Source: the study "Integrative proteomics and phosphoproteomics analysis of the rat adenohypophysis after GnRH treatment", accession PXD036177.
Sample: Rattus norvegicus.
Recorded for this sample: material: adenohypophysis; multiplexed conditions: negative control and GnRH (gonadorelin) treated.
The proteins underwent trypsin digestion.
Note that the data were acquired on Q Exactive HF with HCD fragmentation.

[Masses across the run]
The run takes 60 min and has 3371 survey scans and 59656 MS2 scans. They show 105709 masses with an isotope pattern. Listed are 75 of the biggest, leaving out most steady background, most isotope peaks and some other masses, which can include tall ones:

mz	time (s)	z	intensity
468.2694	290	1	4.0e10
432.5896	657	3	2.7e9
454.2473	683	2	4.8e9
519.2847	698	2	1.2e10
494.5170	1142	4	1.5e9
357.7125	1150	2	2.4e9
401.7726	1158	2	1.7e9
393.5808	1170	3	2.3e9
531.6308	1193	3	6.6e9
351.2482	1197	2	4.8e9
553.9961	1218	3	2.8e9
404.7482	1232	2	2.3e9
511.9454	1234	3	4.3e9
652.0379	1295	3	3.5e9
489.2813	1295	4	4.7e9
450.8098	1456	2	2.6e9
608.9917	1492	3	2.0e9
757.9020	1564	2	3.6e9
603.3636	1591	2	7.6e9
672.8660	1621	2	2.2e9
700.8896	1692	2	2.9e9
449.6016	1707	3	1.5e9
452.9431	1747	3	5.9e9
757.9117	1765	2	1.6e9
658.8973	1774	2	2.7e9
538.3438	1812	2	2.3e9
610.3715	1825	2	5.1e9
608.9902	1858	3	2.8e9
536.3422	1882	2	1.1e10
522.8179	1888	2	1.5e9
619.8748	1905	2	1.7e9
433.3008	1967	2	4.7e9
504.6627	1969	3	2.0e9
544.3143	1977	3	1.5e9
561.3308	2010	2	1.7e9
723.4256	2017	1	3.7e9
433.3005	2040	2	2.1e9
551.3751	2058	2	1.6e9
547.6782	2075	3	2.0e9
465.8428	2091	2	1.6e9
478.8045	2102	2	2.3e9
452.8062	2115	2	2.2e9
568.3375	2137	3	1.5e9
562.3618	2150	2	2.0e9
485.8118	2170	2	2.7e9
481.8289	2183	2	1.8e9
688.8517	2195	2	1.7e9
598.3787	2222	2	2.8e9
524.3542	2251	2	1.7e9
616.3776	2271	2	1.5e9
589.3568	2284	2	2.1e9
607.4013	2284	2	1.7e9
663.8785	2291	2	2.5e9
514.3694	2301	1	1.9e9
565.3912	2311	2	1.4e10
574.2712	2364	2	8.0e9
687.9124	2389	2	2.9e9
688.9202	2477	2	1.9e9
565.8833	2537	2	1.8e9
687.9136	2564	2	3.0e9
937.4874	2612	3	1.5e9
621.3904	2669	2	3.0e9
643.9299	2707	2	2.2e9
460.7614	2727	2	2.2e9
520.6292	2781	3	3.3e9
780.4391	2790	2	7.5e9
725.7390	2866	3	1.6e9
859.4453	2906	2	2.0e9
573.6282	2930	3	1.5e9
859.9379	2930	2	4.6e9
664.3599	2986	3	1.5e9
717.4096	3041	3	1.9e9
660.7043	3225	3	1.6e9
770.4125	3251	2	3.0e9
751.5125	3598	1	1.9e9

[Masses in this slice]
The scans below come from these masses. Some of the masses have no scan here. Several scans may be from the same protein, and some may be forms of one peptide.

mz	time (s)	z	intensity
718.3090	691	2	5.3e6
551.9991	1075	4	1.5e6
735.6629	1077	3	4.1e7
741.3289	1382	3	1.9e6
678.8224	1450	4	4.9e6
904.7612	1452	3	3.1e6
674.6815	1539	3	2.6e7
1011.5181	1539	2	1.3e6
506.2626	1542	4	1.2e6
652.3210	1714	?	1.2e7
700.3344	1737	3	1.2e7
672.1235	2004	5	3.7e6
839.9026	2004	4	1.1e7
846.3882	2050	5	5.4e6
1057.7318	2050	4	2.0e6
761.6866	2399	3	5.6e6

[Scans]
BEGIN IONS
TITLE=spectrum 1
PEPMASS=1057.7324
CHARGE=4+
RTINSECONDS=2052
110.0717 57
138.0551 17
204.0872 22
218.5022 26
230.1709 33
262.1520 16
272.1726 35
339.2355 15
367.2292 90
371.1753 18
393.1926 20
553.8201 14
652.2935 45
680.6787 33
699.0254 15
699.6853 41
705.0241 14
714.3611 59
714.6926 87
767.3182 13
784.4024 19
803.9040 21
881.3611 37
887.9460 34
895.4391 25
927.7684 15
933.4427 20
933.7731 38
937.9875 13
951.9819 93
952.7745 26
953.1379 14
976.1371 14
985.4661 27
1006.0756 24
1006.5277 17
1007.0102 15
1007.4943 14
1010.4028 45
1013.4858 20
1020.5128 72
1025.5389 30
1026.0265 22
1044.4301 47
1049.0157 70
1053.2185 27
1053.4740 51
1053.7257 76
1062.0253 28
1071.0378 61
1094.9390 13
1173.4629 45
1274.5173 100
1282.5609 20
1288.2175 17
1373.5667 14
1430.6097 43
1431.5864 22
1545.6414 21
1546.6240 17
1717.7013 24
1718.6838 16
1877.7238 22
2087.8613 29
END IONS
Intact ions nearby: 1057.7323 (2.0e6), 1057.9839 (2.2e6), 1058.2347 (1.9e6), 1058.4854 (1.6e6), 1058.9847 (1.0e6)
Rank 1: [+229.1629]-HPEMLLRPENC[+57.0215]PAQHTPIC[+57.0215]GDDGVTYENDC[+57.0215]VMSR
Reliability: high
Not ruled out: none
Matched peaks: 1274.5173 is y10, 951.9819 is b14++, 367.2292 is b1, 714.6926 is b16+++ M+1, 1053.7257 is precursor-NH3++++ M+1, 1020.5128 is b15++, 1071.0378 is b16++, 714.3611 is b16+++, 110.0717 is Imm-H, 1053.4740 is precursor-NH3++++, 1044.4301 is y18++, 1173.4629 is y9, 1010.4028 is y8, 652.2935 is y5, 1430.6097 is y12, 933.7731 is b22+++ M+1, 881.3611 is y7, 887.9460 is b13++, 230.1709 is intact tag, 680.6787 is b15+++, 2087.8613 is y18, 1062.0253 is b16-H2O++, 1053.2185 is precursor-H2O++++, 985.4661 is b24+++, 1717.7013 is y15, 1877.7238 is y16, 1545.6414 is y13, 803.9040 is b11++, 933.4427 is b22+++, 393.1926 is y3, 784.4024 is b18+++, 371.1753 is int PIC[+57.0215], 262.1520 is y2, 339.2355 is a1, 553.8201 is b7++, 1373.5667 is y11, 767.3182 is y6, 1094.9390 is y19++

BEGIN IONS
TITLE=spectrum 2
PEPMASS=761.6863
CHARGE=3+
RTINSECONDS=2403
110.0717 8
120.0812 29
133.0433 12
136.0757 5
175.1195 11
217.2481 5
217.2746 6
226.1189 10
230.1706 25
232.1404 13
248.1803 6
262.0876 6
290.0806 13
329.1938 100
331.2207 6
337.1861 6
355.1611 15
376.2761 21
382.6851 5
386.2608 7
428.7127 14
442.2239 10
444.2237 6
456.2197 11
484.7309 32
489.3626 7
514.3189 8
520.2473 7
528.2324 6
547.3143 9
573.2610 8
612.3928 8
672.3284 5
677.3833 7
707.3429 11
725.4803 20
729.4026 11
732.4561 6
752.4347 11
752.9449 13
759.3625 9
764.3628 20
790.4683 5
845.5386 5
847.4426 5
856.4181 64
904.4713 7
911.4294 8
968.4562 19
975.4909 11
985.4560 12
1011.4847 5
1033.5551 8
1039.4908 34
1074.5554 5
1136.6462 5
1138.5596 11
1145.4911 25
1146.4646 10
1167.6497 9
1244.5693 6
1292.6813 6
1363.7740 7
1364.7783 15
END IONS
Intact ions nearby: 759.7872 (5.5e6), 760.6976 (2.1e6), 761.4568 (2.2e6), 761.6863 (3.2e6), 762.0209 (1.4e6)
Rank 1: [+229.1629]-GM[+15.9949]LC[+57.0215]GFGAVC[+57.0215]EPSVEDPGR
Reliability: high
Not ruled out: none
Matched peaks: 329.1938 is y3, 856.4181 is y8, 1039.4908 is b8, 120.0812 is Imm-F, 230.1706 is intact tag, 1145.4911 is y10, 764.3628 is b5, 968.4562 is b7, 428.7127 is y8++, 290.0806 is int C[+57.0215]E, 232.1404 is y2, 133.0433 is Imm-C(cam), 985.4560 is y9, 175.1195 is y1, 1138.5596 is b9, 707.3429 is b4, 975.4909 is b8-CH4SO, 547.3143 is b3, 759.3625 is y7, 911.4294 is b6, 573.2610 is y5, 444.2237 is y4, 528.2324 is int PSVED, 262.0876 is int C[+57.0215]E-CO, 1244.5693 is y11, 1074.5554 is b9-CH4SO, 672.3284 is y6
Likely interfering peptide: [+229.1629]-GVQYLNEIK[+229.1629]/2 at m/z 761.46, with 376.2761 is y1, 386.2608 is b2, 489.3626 is y2, 514.3189 is b3, 677.3833 is b4, 790.4683 is b5, 1033.5551 is b7, 1136.6462 is y7

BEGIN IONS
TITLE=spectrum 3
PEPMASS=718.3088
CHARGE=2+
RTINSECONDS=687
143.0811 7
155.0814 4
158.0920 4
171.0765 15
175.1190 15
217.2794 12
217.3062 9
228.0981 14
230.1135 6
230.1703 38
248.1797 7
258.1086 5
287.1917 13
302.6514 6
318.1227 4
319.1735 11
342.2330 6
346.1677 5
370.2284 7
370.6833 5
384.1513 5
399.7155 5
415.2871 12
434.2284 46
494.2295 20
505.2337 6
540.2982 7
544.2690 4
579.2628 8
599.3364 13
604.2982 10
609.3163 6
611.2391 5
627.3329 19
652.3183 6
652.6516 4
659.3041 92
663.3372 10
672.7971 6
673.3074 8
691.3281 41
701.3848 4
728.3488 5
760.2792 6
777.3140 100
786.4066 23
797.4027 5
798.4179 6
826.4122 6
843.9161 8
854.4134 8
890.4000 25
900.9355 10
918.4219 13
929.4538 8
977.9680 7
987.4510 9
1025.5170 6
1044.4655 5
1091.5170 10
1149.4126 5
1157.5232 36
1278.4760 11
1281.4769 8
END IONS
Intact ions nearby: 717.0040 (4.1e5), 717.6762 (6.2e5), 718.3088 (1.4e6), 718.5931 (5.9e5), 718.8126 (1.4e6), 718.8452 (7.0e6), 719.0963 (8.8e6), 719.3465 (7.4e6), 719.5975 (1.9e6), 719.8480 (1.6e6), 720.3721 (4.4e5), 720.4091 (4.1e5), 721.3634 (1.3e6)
Rank 1: [+229.1629]-GPC[+57.0215]DPC[+57.0215]GQC[+57.0215]R
Reliability: fairly high
Not ruled out: none
Matched peaks: 777.3140 is y6, 659.3041 is b4, 230.1703 is intact tag, 175.1190 is y1, 287.1917 is b1, 760.2792 is y6-NH3, 1149.4126 is y9, 544.2690 is b3, 158.0920 is y1-NH3, 318.1227 is y2-NH3

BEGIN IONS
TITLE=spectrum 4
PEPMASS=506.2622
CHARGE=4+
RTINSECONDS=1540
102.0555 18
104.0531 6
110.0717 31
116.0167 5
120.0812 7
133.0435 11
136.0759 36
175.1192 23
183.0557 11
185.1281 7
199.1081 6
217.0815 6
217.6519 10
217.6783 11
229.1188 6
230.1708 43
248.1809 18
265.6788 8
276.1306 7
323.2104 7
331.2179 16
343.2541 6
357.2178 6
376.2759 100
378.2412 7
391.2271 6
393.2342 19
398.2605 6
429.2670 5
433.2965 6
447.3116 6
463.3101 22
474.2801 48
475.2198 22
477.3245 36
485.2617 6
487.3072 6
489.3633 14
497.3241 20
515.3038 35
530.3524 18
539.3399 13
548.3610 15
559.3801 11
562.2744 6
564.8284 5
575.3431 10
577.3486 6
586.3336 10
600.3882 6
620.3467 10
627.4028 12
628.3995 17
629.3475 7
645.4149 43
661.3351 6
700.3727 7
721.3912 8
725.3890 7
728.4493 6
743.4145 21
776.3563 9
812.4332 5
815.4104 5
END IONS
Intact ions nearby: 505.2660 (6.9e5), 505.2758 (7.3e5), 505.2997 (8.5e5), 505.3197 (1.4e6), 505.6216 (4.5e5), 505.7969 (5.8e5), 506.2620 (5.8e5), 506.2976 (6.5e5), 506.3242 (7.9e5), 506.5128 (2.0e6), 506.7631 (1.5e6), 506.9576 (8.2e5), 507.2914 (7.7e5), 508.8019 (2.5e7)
Rank 1: [+229.1629]-TPSLDSEGSNC[+57.0215]PATK[+229.1629]
Reliability: high
Not ruled out: none
Matched peaks: 376.2759 is y1, 645.4149 is y4, 230.1708 is intact tag, 477.3245 is y2, 515.3038 is b3, 743.4145 is b5, 102.0555 is Imm-E, 530.3524 is y3-H2O, 331.2179 is b1, 548.3610 is y3, 627.4028 is y4-H2O, 133.0435 is Imm-C(cam), 265.6788 is y3-H2O++, 323.2104 is y4++, 487.3072 is a3, 812.4332 is b6-H2O

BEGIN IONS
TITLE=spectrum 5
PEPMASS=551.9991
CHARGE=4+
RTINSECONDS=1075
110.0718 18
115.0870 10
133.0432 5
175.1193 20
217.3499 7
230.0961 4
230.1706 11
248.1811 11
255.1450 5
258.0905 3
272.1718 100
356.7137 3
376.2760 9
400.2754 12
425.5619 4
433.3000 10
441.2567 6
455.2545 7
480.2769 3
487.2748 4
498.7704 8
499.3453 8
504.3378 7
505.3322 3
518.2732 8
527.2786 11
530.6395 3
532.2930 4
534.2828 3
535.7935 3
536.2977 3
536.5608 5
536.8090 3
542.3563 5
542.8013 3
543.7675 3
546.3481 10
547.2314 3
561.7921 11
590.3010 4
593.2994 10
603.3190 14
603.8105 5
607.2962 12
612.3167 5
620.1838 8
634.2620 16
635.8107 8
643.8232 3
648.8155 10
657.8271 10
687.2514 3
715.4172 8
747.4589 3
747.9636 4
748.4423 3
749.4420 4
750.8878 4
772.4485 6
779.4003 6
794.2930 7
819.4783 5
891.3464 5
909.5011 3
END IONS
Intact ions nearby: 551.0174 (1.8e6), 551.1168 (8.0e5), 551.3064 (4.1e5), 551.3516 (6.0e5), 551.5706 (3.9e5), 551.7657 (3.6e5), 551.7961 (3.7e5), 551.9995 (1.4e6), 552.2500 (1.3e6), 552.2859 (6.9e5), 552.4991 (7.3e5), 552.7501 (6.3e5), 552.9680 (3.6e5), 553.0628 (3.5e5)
Rank 1: [+229.1629]-GIVTDGHSGC[+57.0215]TPC[+57.0215]SC[+57.0215]DPR
Reliability: high
Not ruled out: none
Matched peaks: 272.1718 is y2, 175.1193 is y1, 110.0718 is Imm-H, 634.2620 is y5, 607.2962 is b10++, 400.2754 is b2, 527.2786 is b9++, 230.1706 is intact tag, 657.8271 is b11++, 648.8155 is b11-H2O++, 620.1838 is int PC[+57.0215]SC[+57.0215]D, 518.2732 is b9-H2O++, 499.3453 is b3, 498.7704 is b8++, 715.4172 is b5, 455.2545 is b7++, 794.2930 is y6, 772.4485 is b6, 891.3464 is y7, 133.0432 is Imm-C(cam), 255.1450 is y2-NH3, 230.0961 is int PC[+57.0215]-CO, 258.0905 is int PC[+57.0215], 909.5011 is b7, 547.2314 is y4

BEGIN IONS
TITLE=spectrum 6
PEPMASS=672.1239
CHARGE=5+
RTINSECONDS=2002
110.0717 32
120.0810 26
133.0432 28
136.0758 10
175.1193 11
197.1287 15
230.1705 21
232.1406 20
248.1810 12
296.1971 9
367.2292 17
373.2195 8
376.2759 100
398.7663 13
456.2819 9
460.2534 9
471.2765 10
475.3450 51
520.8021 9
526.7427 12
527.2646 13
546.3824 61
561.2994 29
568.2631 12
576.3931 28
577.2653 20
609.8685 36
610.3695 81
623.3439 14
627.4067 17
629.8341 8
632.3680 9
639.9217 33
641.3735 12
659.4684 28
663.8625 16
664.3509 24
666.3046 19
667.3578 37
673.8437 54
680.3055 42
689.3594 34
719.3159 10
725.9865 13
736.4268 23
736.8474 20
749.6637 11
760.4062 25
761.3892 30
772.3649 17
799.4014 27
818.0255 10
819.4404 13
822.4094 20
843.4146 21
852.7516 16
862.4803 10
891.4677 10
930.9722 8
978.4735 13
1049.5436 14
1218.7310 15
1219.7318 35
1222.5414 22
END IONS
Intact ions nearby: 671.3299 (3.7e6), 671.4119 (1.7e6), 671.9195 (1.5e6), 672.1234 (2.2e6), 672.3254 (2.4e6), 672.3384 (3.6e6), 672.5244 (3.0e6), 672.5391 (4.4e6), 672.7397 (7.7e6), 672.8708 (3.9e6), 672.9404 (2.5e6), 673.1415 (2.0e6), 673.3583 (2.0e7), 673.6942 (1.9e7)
Rank 1: [+229.1629]-HQGPC[+57.0215]DQTPSPC[+57.0215]HGVQC[+57.0215]AFGAVC[+57.0215]TVK[+229.1629]
Reliability: fairly high
Not ruled out: none
Matched peaks: 376.2759 is y1, 475.3450 is y2, 110.0717 is Imm-H, 576.3931 is y3, 133.0432 is Imm-C(cam), 120.0810 is Imm-F, 736.4268 is y4, 230.1705 is intact tag, 577.2653 is b8++, 367.2292 is b1, 725.9865 is b17+++, 526.7427 is b7++, 568.2631 is b8-H2O++, 749.6637 is b18+++

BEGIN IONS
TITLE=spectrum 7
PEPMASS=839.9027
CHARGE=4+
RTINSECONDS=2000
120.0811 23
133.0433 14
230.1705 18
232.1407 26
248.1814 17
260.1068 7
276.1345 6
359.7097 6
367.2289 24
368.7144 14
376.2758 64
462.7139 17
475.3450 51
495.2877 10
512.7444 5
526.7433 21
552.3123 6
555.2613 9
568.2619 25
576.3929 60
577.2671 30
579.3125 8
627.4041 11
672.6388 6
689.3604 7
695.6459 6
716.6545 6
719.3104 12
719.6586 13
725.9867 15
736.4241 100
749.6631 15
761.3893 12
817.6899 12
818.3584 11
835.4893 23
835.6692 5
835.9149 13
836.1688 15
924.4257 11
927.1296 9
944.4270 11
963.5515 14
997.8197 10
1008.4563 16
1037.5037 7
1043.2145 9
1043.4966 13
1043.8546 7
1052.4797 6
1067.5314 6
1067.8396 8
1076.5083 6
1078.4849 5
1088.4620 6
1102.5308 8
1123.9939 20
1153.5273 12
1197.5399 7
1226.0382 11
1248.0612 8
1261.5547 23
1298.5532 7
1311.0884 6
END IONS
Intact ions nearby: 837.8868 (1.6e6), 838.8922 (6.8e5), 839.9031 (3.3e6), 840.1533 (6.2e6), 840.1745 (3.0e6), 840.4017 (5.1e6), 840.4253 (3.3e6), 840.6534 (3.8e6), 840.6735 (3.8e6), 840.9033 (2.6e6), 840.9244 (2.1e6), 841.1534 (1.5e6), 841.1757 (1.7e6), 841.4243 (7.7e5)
Same neutral mass as scan 6, in a different charge state and at about the same time. The peaks in common include scan 6's b7++, b8++, b17+++, b18+++, y1, y2, y3 and y4.
Rank 1: [+229.1629]-HQGPC[+57.0215]DQTPSPC[+57.0215]HGVQC[+57.0215]AFGAVC[+57.0215]TVK[+229.1629]
Reliability: high
Not ruled out: none
Matched peaks: 736.4241 is y4, 376.2758 is y1, 576.3929 is y3, 475.3450 is y2, 577.2671 is b8++, 568.2619 is b8-H2O++, 367.2289 is b1, 1261.5547 is b21++, 835.4893 is y5, 120.0811 is Imm-F, 526.7433 is b7++, 1123.9939 is b18++, 230.1705 is intact tag, 462.7139 is b6++, 1008.4563 is b16++, 725.9867 is b17+++, 749.6631 is b18+++, 368.7144 is y4++, 963.5515 is y7, 133.0433 is Imm-C(cam), 1153.5273 is b8, 817.6899 is b20+++, 944.4270 is b15++, 924.4257 is b6, 1226.0382 is b20++, 495.2877 is b2, 1102.5308 is y18++, 260.1068 is int VC[+57.0215], 552.3123 is b3, 1088.4620 is b17++, 672.6388 is b16+++, 276.1345 is int AFG, 1311.0884 is b22++, 1052.4797 is b7, 359.7097 is y4-H2O++

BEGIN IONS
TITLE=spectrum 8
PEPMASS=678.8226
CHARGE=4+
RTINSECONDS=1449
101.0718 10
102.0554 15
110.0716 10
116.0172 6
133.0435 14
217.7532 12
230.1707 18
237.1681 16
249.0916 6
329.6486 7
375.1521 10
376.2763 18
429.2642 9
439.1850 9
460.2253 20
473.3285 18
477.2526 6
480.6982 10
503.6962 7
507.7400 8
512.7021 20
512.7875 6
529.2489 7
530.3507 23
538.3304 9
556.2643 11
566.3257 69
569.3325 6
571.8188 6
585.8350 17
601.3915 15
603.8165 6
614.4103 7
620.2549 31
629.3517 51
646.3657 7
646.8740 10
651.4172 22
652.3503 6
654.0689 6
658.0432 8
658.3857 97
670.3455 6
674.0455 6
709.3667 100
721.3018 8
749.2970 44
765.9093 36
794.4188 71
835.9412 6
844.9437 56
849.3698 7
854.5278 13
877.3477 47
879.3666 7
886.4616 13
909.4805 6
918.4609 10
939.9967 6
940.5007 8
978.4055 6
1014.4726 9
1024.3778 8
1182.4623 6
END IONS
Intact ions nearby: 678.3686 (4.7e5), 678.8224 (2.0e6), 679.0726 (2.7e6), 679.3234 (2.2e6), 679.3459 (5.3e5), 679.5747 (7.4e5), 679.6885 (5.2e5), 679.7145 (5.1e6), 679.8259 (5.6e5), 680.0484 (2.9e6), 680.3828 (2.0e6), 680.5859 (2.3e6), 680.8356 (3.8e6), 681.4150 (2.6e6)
Rank 1: [+229.1629]-DDC[+57.0215]EQM[+15.9949]TGLC[+57.0215]SC[+57.0215]RPGVAGPK[+229.1629]
Reliability: high
Not ruled out: none
Matched peaks: 709.3667 is y11++, 794.4188 is y13++, 844.9437 is y14++, 629.3517 is y10++, 749.2970 is b4, 765.9093 is y12++, 620.2549 is b3, 530.3507 is y3, 460.2253 is b2, 376.2763 is y1, 230.1707 is intact tag, 473.3285 is y2, 585.8350 is y9++, 237.1681 is y2++, 102.0554 is Imm-E, 601.3915 is y4, 133.0435 is Imm-C(cam), 854.5278 is y7, 886.4616 is y15-CH4SO++, 101.0718 is Imm-Q, 918.4609 is y15++, 721.3018 is a4, 249.0916 is int M[+15.9949]T, 1182.4623 is b8, 835.9412 is y14-H2O++, 978.4055 is b14++

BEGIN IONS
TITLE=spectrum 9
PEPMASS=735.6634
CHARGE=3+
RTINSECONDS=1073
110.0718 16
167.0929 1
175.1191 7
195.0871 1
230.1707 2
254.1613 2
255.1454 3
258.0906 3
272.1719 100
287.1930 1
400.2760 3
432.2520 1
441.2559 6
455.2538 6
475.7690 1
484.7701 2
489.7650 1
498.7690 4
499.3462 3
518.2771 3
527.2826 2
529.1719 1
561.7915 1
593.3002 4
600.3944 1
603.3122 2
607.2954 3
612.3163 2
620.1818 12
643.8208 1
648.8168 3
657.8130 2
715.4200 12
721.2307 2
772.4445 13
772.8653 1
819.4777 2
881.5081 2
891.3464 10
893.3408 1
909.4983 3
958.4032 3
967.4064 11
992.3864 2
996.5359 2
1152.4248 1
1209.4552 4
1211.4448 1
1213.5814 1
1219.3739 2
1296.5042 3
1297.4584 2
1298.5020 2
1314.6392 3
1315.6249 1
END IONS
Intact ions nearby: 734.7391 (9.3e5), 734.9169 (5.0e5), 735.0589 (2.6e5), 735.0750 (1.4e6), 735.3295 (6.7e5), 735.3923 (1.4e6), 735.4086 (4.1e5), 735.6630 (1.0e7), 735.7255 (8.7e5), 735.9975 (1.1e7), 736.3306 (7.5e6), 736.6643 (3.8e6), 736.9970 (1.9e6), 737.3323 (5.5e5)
Same neutral mass as scan 5, in a different charge state and at about the same time. Recurring here: scan 5's b7++, b8++, b9++, b10++, b11++, y1, y2 and y7.
Rank 1: [+229.1629]-GIVTDGHSGC[+57.0215]TPC[+57.0215]SC[+57.0215]DPR
Reliability: high
Not ruled out: none
Matched peaks: 272.1719 is y2, 110.0718 is Imm-H, 772.4445 is b6, 620.1818 is int PC[+57.0215]SC[+57.0215]D, 715.4200 is b5, 967.4064 is b16++, 891.3464 is y7, 175.1191 is y1, 455.2538 is b7++, 498.7690 is b8++, 1209.4552 is y10, 909.4983 is b7, 607.2954 is b10++, 255.1454 is y2-NH3, 499.3462 is b3, 648.8168 is b11-H2O++, 518.2771 is b9-H2O++, 400.2760 is b2, 958.4032 is b16-H2O++, 258.0906 is int PC[+57.0215], 1314.6392 is b11, 992.3864 is y8, 230.1707 is intact tag, 527.2826 is b9++, 657.8130 is b11++, 254.1613 is y2-H2O, 996.5359 is b8, 881.5081 is a7, 1213.5814 is b10, 600.3944 is b4, 1152.4248 is y9, 167.0929 is int GH-CO, 287.1930 is b1, 195.0871 is int GH, 489.7650 is b8-H2O++

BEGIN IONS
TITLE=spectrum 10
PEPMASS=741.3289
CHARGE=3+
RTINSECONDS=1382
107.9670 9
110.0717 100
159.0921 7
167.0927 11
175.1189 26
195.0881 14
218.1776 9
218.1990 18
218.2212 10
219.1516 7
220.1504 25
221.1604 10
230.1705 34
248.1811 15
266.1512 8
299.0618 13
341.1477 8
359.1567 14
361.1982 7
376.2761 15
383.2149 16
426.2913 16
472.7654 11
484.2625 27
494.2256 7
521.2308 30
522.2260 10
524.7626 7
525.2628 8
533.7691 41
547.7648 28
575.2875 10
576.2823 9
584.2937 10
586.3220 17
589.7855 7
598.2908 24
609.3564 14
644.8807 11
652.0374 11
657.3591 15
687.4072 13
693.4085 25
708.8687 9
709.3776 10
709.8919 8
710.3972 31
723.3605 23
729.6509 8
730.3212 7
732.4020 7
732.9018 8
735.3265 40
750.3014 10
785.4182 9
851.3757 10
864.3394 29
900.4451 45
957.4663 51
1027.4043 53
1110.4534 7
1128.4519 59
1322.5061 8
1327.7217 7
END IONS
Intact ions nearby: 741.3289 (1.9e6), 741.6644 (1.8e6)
Rank 1: [+229.1629]-PVC[+57.0215]AQDGHTYNNDC[+57.0215]WR
Reliability: high
Not ruled out: none
Matched peaks: 110.0717 is Imm-H, 1128.4519 is y8, 1027.4043 is y7, 957.4663 is b7, 900.4451 is b6, 735.3265 is precursor-H2O+++, 230.1705 is intact tag, 521.2308 is y3, 864.3394 is y6, 547.7648 is b8++, 175.1189 is y1, 598.2908 is b9++, 586.3220 is b3, 426.2913 is b2, 657.3591 is b4, 195.0881 is int GH, 167.0927 is int GH-CO, 750.3014 is y5, 851.3757 is b13++, 785.4182 is b5, 159.0921 is Imm-W, 361.1982 is y2

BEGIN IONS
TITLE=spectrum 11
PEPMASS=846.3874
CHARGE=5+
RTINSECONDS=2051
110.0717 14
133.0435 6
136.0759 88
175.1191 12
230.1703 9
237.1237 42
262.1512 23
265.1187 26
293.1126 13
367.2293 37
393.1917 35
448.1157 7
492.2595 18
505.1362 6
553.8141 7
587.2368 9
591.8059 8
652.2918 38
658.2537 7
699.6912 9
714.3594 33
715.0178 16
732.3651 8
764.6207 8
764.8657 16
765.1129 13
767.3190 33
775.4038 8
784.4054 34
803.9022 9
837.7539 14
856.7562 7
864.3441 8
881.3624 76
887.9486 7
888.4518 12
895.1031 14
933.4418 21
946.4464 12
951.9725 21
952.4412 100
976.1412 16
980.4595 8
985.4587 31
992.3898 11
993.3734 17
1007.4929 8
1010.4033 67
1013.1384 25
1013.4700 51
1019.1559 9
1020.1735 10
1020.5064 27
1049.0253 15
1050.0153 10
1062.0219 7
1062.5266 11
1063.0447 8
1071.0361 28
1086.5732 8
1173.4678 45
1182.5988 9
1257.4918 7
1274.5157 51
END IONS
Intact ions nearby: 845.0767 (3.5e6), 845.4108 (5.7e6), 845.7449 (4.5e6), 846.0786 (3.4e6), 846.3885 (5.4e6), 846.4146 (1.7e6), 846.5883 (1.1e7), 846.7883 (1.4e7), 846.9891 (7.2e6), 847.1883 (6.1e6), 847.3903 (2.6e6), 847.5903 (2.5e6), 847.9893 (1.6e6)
The same neutral mass as scan 1, in a different charge state and at about the same time. The peaks in common include scan 1's y2, y3, y5, y6, y7, y8, y9 and y10.
Rank 1: [+229.1629]-HPEMLLRPENC[+57.0215]PAQHTPIC[+57.0215]GDDGVTYENDC[+57.0215]VMSR
Reliability: high
Not ruled out: none
Matched peaks: 952.4412 is b23+++, 136.0759 is Imm-Y, 881.3624 is y7, 1010.4033 is y8, 1274.5157 is y10, 1173.4678 is y9, 237.1237 is int TY-CO, 652.2918 is y5, 367.2293 is b1, 393.1917 is y3, 784.4054 is b18+++, 714.3594 is b16+++, 767.3190 is y6, 985.4587 is b24+++, 1071.0361 is b16++, 1020.5064 is b15++, 265.1187 is int TY, 262.1512 is y2, 933.4418 is b22+++, 951.9725 is b14++, 492.2595 is y4, 993.3734 is y8-NH3, 837.7539 is b19+++, 895.1031 is b21+++, 110.0717 is Imm-H, 293.1126 is int YE, 175.1191 is y1, 888.4518 is b13++ M+1, 1062.5266 is b16-NH3++, 992.3898 is y8-H2O, 230.1703 is intact tag, 1019.1559 is b25+++, 587.2368 is y9++, 803.9022 is b11++, 864.3441 is y7-NH3, 1257.4918 is y10-NH3, 887.9486 is b13++, 553.8141 is b7++, 1062.0219 is b16-H2O++, 658.2537 is int PIC[+57.0215]GDD, 448.1157 is int C[+57.0215]GDD, 856.7562 is b20+++, 133.0435 is Imm-C(cam)

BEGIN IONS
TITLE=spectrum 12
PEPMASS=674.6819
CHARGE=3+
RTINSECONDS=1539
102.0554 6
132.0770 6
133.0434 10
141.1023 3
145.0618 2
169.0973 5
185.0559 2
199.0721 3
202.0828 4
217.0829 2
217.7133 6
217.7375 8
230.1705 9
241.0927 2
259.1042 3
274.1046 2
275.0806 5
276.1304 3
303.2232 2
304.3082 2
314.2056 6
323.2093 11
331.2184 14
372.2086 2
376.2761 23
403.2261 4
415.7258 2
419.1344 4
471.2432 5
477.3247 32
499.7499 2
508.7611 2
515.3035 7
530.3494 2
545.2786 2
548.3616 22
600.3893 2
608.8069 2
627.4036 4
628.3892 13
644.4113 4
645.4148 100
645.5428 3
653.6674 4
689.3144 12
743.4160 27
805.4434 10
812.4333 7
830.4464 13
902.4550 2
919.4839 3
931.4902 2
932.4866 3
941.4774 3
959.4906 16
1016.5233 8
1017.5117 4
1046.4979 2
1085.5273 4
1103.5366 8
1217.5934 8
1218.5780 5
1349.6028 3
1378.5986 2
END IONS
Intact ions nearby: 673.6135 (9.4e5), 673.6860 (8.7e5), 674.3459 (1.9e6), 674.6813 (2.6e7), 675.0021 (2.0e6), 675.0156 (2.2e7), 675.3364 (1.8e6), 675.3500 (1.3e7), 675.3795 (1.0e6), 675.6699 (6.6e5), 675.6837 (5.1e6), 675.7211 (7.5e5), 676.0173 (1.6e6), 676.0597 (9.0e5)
Same neutral mass as scan 4, at another charge and at about the same time. The peaks in common include that scan's b1, b3, b5, y1, y2, y3, y4 and y4++.
Rank 1: [+229.1629]-TPSLDSEGSNC[+57.0215]PATK[+229.1629]
Reliability: high
Not ruled out: none
Matched peaks: 645.4148 is y4, 477.3247 is y2, 743.4160 is b5, 376.2761 is y1, 548.3616 is y3, 959.4906 is b7, 331.2184 is b1, 628.3892 is b4, 830.4464 is b6, 689.3144 is y11-NH3++, 323.2093 is y4++, 133.0434 is Imm-C(cam), 805.4434 is y5, 230.1705 is intact tag, 1217.5934 is b10, 1103.5366 is b9, 515.3035 is b3, 812.4333 is b6-H2O, 102.0554 is Imm-E, 314.2056 is y4-H2O++, 169.0973 is int PA, 275.0806 is int NC[+57.0215], 403.2261 is y5++, 627.4036 is y4-H2O, 202.0828 is int SN, 1085.5273 is b9-H2O, 419.1344 is int GSNC[+57.0215], 141.1023 is int PA-CO, 259.1042 is int GSN, 199.0721 is int SE-H2O, 919.4839 is y6, 941.4774 is b7-H2O, 932.4866 is a7 M+1, 274.1046 is int SEG, 600.3893 is a4, 931.4902 is a7, 902.4550 is y6-NH3, 217.0829 is int SE, 145.0618 is int GS, 303.2232 is a1, 241.0927 is int GSN-H2O, 530.3494 is y3-H2O

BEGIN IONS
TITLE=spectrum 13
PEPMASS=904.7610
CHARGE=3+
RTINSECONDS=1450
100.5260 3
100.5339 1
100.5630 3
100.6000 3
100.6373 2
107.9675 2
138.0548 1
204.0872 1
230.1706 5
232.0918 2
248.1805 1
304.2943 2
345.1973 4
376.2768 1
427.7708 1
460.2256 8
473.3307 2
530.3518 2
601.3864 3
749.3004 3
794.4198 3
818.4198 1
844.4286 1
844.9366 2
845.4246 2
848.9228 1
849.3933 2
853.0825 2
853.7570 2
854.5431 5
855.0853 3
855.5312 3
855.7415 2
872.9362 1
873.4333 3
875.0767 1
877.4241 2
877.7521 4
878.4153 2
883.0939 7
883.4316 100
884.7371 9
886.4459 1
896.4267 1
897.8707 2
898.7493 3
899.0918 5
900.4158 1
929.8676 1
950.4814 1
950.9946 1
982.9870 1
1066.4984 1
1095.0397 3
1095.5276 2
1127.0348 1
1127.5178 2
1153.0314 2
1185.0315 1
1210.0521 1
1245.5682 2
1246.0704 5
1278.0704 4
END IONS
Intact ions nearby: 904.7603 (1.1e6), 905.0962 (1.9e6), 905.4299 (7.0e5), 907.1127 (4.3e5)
Same neutral mass as scan 8, in a different charge state and at about the same time. Shared peaks include that scan's b4, y1, y2, y3, y4, y7, y13++ and y14++.
Rank 1: [+229.1629]-DDC[+57.0215]EQM[+15.9949]TGLC[+57.0215]SC[+57.0215]RPGVAGPK[+229.1629]
Reliability: high
Not ruled out: none
Matched peaks: 883.4316 is precursor-CH4SO+++, 460.2256 is b2, 230.1706 is intact tag, 899.0918 is precursor-NH3+++, 854.5431 is y7, 345.1973 is b1, 749.3004 is b4, 898.7493 is precursor-H2O+++, 601.3864 is y4, 794.4198 is y13++, 530.3518 is y3, 473.3307 is y2, 844.9366 is y14++, 1127.0348 is y18++, 376.2768 is y1, 427.7708 is y7++, 929.8676 is b13++

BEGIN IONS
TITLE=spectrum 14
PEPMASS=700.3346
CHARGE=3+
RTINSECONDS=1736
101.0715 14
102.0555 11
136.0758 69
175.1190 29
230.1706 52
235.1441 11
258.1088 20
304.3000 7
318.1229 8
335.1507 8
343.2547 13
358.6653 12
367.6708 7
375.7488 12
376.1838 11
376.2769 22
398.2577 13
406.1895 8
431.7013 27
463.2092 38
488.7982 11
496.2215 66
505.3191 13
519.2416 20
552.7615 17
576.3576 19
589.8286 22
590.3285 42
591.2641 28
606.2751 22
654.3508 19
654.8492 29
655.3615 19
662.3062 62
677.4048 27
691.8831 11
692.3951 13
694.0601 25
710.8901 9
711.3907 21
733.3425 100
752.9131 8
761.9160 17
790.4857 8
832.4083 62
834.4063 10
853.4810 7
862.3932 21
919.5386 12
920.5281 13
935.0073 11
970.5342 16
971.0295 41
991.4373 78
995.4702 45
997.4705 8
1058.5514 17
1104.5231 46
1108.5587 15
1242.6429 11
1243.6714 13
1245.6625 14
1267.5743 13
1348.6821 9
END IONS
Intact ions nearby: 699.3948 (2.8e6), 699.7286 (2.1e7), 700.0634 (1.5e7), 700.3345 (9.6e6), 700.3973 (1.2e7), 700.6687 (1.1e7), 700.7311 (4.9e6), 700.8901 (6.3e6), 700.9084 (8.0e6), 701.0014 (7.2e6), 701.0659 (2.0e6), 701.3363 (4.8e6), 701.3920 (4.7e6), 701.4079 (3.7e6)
Rank 1: [+229.1629]-C[+57.0215]ESQQELYVAAQGAC[+57.0215]R
Reliability: high
Not ruled out: none
Matched peaks: 733.3425 is y7, 991.4373 is b6, 136.0758 is Imm-Y, 662.3062 is y6, 832.4083 is y8, 230.1706 is intact tag, 1104.5231 is b7, 995.4702 is y9, 463.2092 is y4, 175.1190 is y1, 591.2641 is y5, 606.2751 is b3, 862.3932 is b5, 519.2416 is b2, 258.1088 is int QE, 1108.5587 is y10, 101.0715 is Imm-Q, 1267.5743 is b8, 358.6653 is y7-NH3++, 102.0555 is Imm-E, 318.1229 is y2-NH3, 406.1895 is y3, 335.1507 is y2

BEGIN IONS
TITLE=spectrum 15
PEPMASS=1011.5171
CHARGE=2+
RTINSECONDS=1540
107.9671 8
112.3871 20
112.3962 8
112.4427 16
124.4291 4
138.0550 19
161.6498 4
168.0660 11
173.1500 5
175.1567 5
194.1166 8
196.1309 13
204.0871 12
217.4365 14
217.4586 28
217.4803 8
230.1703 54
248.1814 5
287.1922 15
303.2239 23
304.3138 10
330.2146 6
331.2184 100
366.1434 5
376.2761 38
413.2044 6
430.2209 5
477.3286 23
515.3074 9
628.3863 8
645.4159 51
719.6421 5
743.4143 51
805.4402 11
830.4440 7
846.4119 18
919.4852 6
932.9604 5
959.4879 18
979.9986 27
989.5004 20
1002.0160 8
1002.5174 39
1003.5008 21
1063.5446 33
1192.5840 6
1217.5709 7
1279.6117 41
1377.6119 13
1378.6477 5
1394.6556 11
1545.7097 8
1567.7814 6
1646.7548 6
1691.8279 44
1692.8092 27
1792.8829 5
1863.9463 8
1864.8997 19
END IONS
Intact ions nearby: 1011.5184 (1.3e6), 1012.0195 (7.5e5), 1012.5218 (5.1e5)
Same neutral mass as scan 4, at another charge and at about the same time. The peaks in common include scan 4's b1, b3, b5, y1, y2 and y4.
Rank 1: [+229.1629]-TPSLDSEGSNC[+57.0215]PATK[+229.1629]
Reliability: high
Not ruled out: none
Matched peaks: 331.2184 is b1, 230.1703 is intact tag, 645.4159 is y4, 743.4143 is b5, 1691.8279 is y14, 1279.6117 is y10, 1002.5174 is precursor-H2O++, 376.2761 is y1, 1063.5446 is y8, 477.3286 is y2, 303.2239 is a1, 989.5004 is y7-NH3, 959.4879 is b7, 846.4119 is y14++, 1377.6119 is b11, 1394.6556 is y11, 805.4402 is y5, 515.3074 is b3, 628.3863 is b4, 1545.7097 is b13, 830.4440 is b6, 1217.5709 is b10, 1646.7548 is b14, 1192.5840 is y9, 413.2044 is int PSLD, 919.4852 is y6

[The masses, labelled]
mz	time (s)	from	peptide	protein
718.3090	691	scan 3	[+229.1629]-GPC[+57.0215]DPC[+57.0215]GQC[+57.0215]R	Agrn
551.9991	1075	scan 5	[+229.1629]-GIVTDGHSGC[+57.0215]TPC[+57.0215]SC[+57.0215]DPR	Agrn
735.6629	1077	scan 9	[+229.1629]-GIVTDGHSGC[+57.0215]TPC[+57.0215]SC[+57.0215]DPR	Agrn
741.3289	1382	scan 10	[+229.1629]-PVC[+57.0215]AQDGHTYNNDC[+57.0215]WR	Agrn
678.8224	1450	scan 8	[+229.1629]-DDC[+57.0215]EQM[+15.9949]TGLC[+57.0215]SC[+57.0215]RPGVAGPK[+229.1629]	Agrn
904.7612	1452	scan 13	[+229.1629]-DDC[+57.0215]EQM[+15.9949]TGLC[+57.0215]SC[+57.0215]RPGVAGPK[+229.1629]	Agrn
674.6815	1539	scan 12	[+229.1629]-TPSLDSEGSNC[+57.0215]PATK[+229.1629]	Agrn
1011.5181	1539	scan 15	[+229.1629]-TPSLDSEGSNC[+57.0215]PATK[+229.1629]	Agrn
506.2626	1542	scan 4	[+229.1629]-TPSLDSEGSNC[+57.0215]PATK[+229.1629]	Agrn
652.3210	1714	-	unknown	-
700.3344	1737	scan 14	[+229.1629]-C[+57.0215]ESQQELYVAAQGAC[+57.0215]R	Agrn
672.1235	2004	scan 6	[+229.1629]-HQGPC[+57.0215]DQTPSPC[+57.0215]HGVQC[+57.0215]AFGAVC[+57.0215]TVK[+229.1629]	Agrn
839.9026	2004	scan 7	[+229.1629]-HQGPC[+57.0215]DQTPSPC[+57.0215]HGVQC[+57.0215]AFGAVC[+57.0215]TVK[+229.1629]	Agrn
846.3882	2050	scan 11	[+229.1629]-HPEMLLRPENC[+57.0215]PAQHTPIC[+57.0215]GDDGVTYENDC[+57.0215]VMSR	Agrn
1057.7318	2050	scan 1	[+229.1629]-HPEMLLRPENC[+57.0215]PAQHTPIC[+57.0215]GDDGVTYENDC[+57.0215]VMSR	Agrn
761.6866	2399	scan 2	[+229.1629]-GM[+15.9949]LC[+57.0215]GFGAVC[+57.0215]EPSVEDPGR	Agrn

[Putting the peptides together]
- Scans 1, 2, 3, 4, 5, 6, 7, 8, 9, 10, 11, 12, 13, 14 and 15: 9 peptides of Agrin (Agrn, P25304). These scans cover residues 69-87, 234-267, 322-337, 352-377, 427-436, 631-646, 730-747, 752-771 and 1011-1025 of its 1959 residues.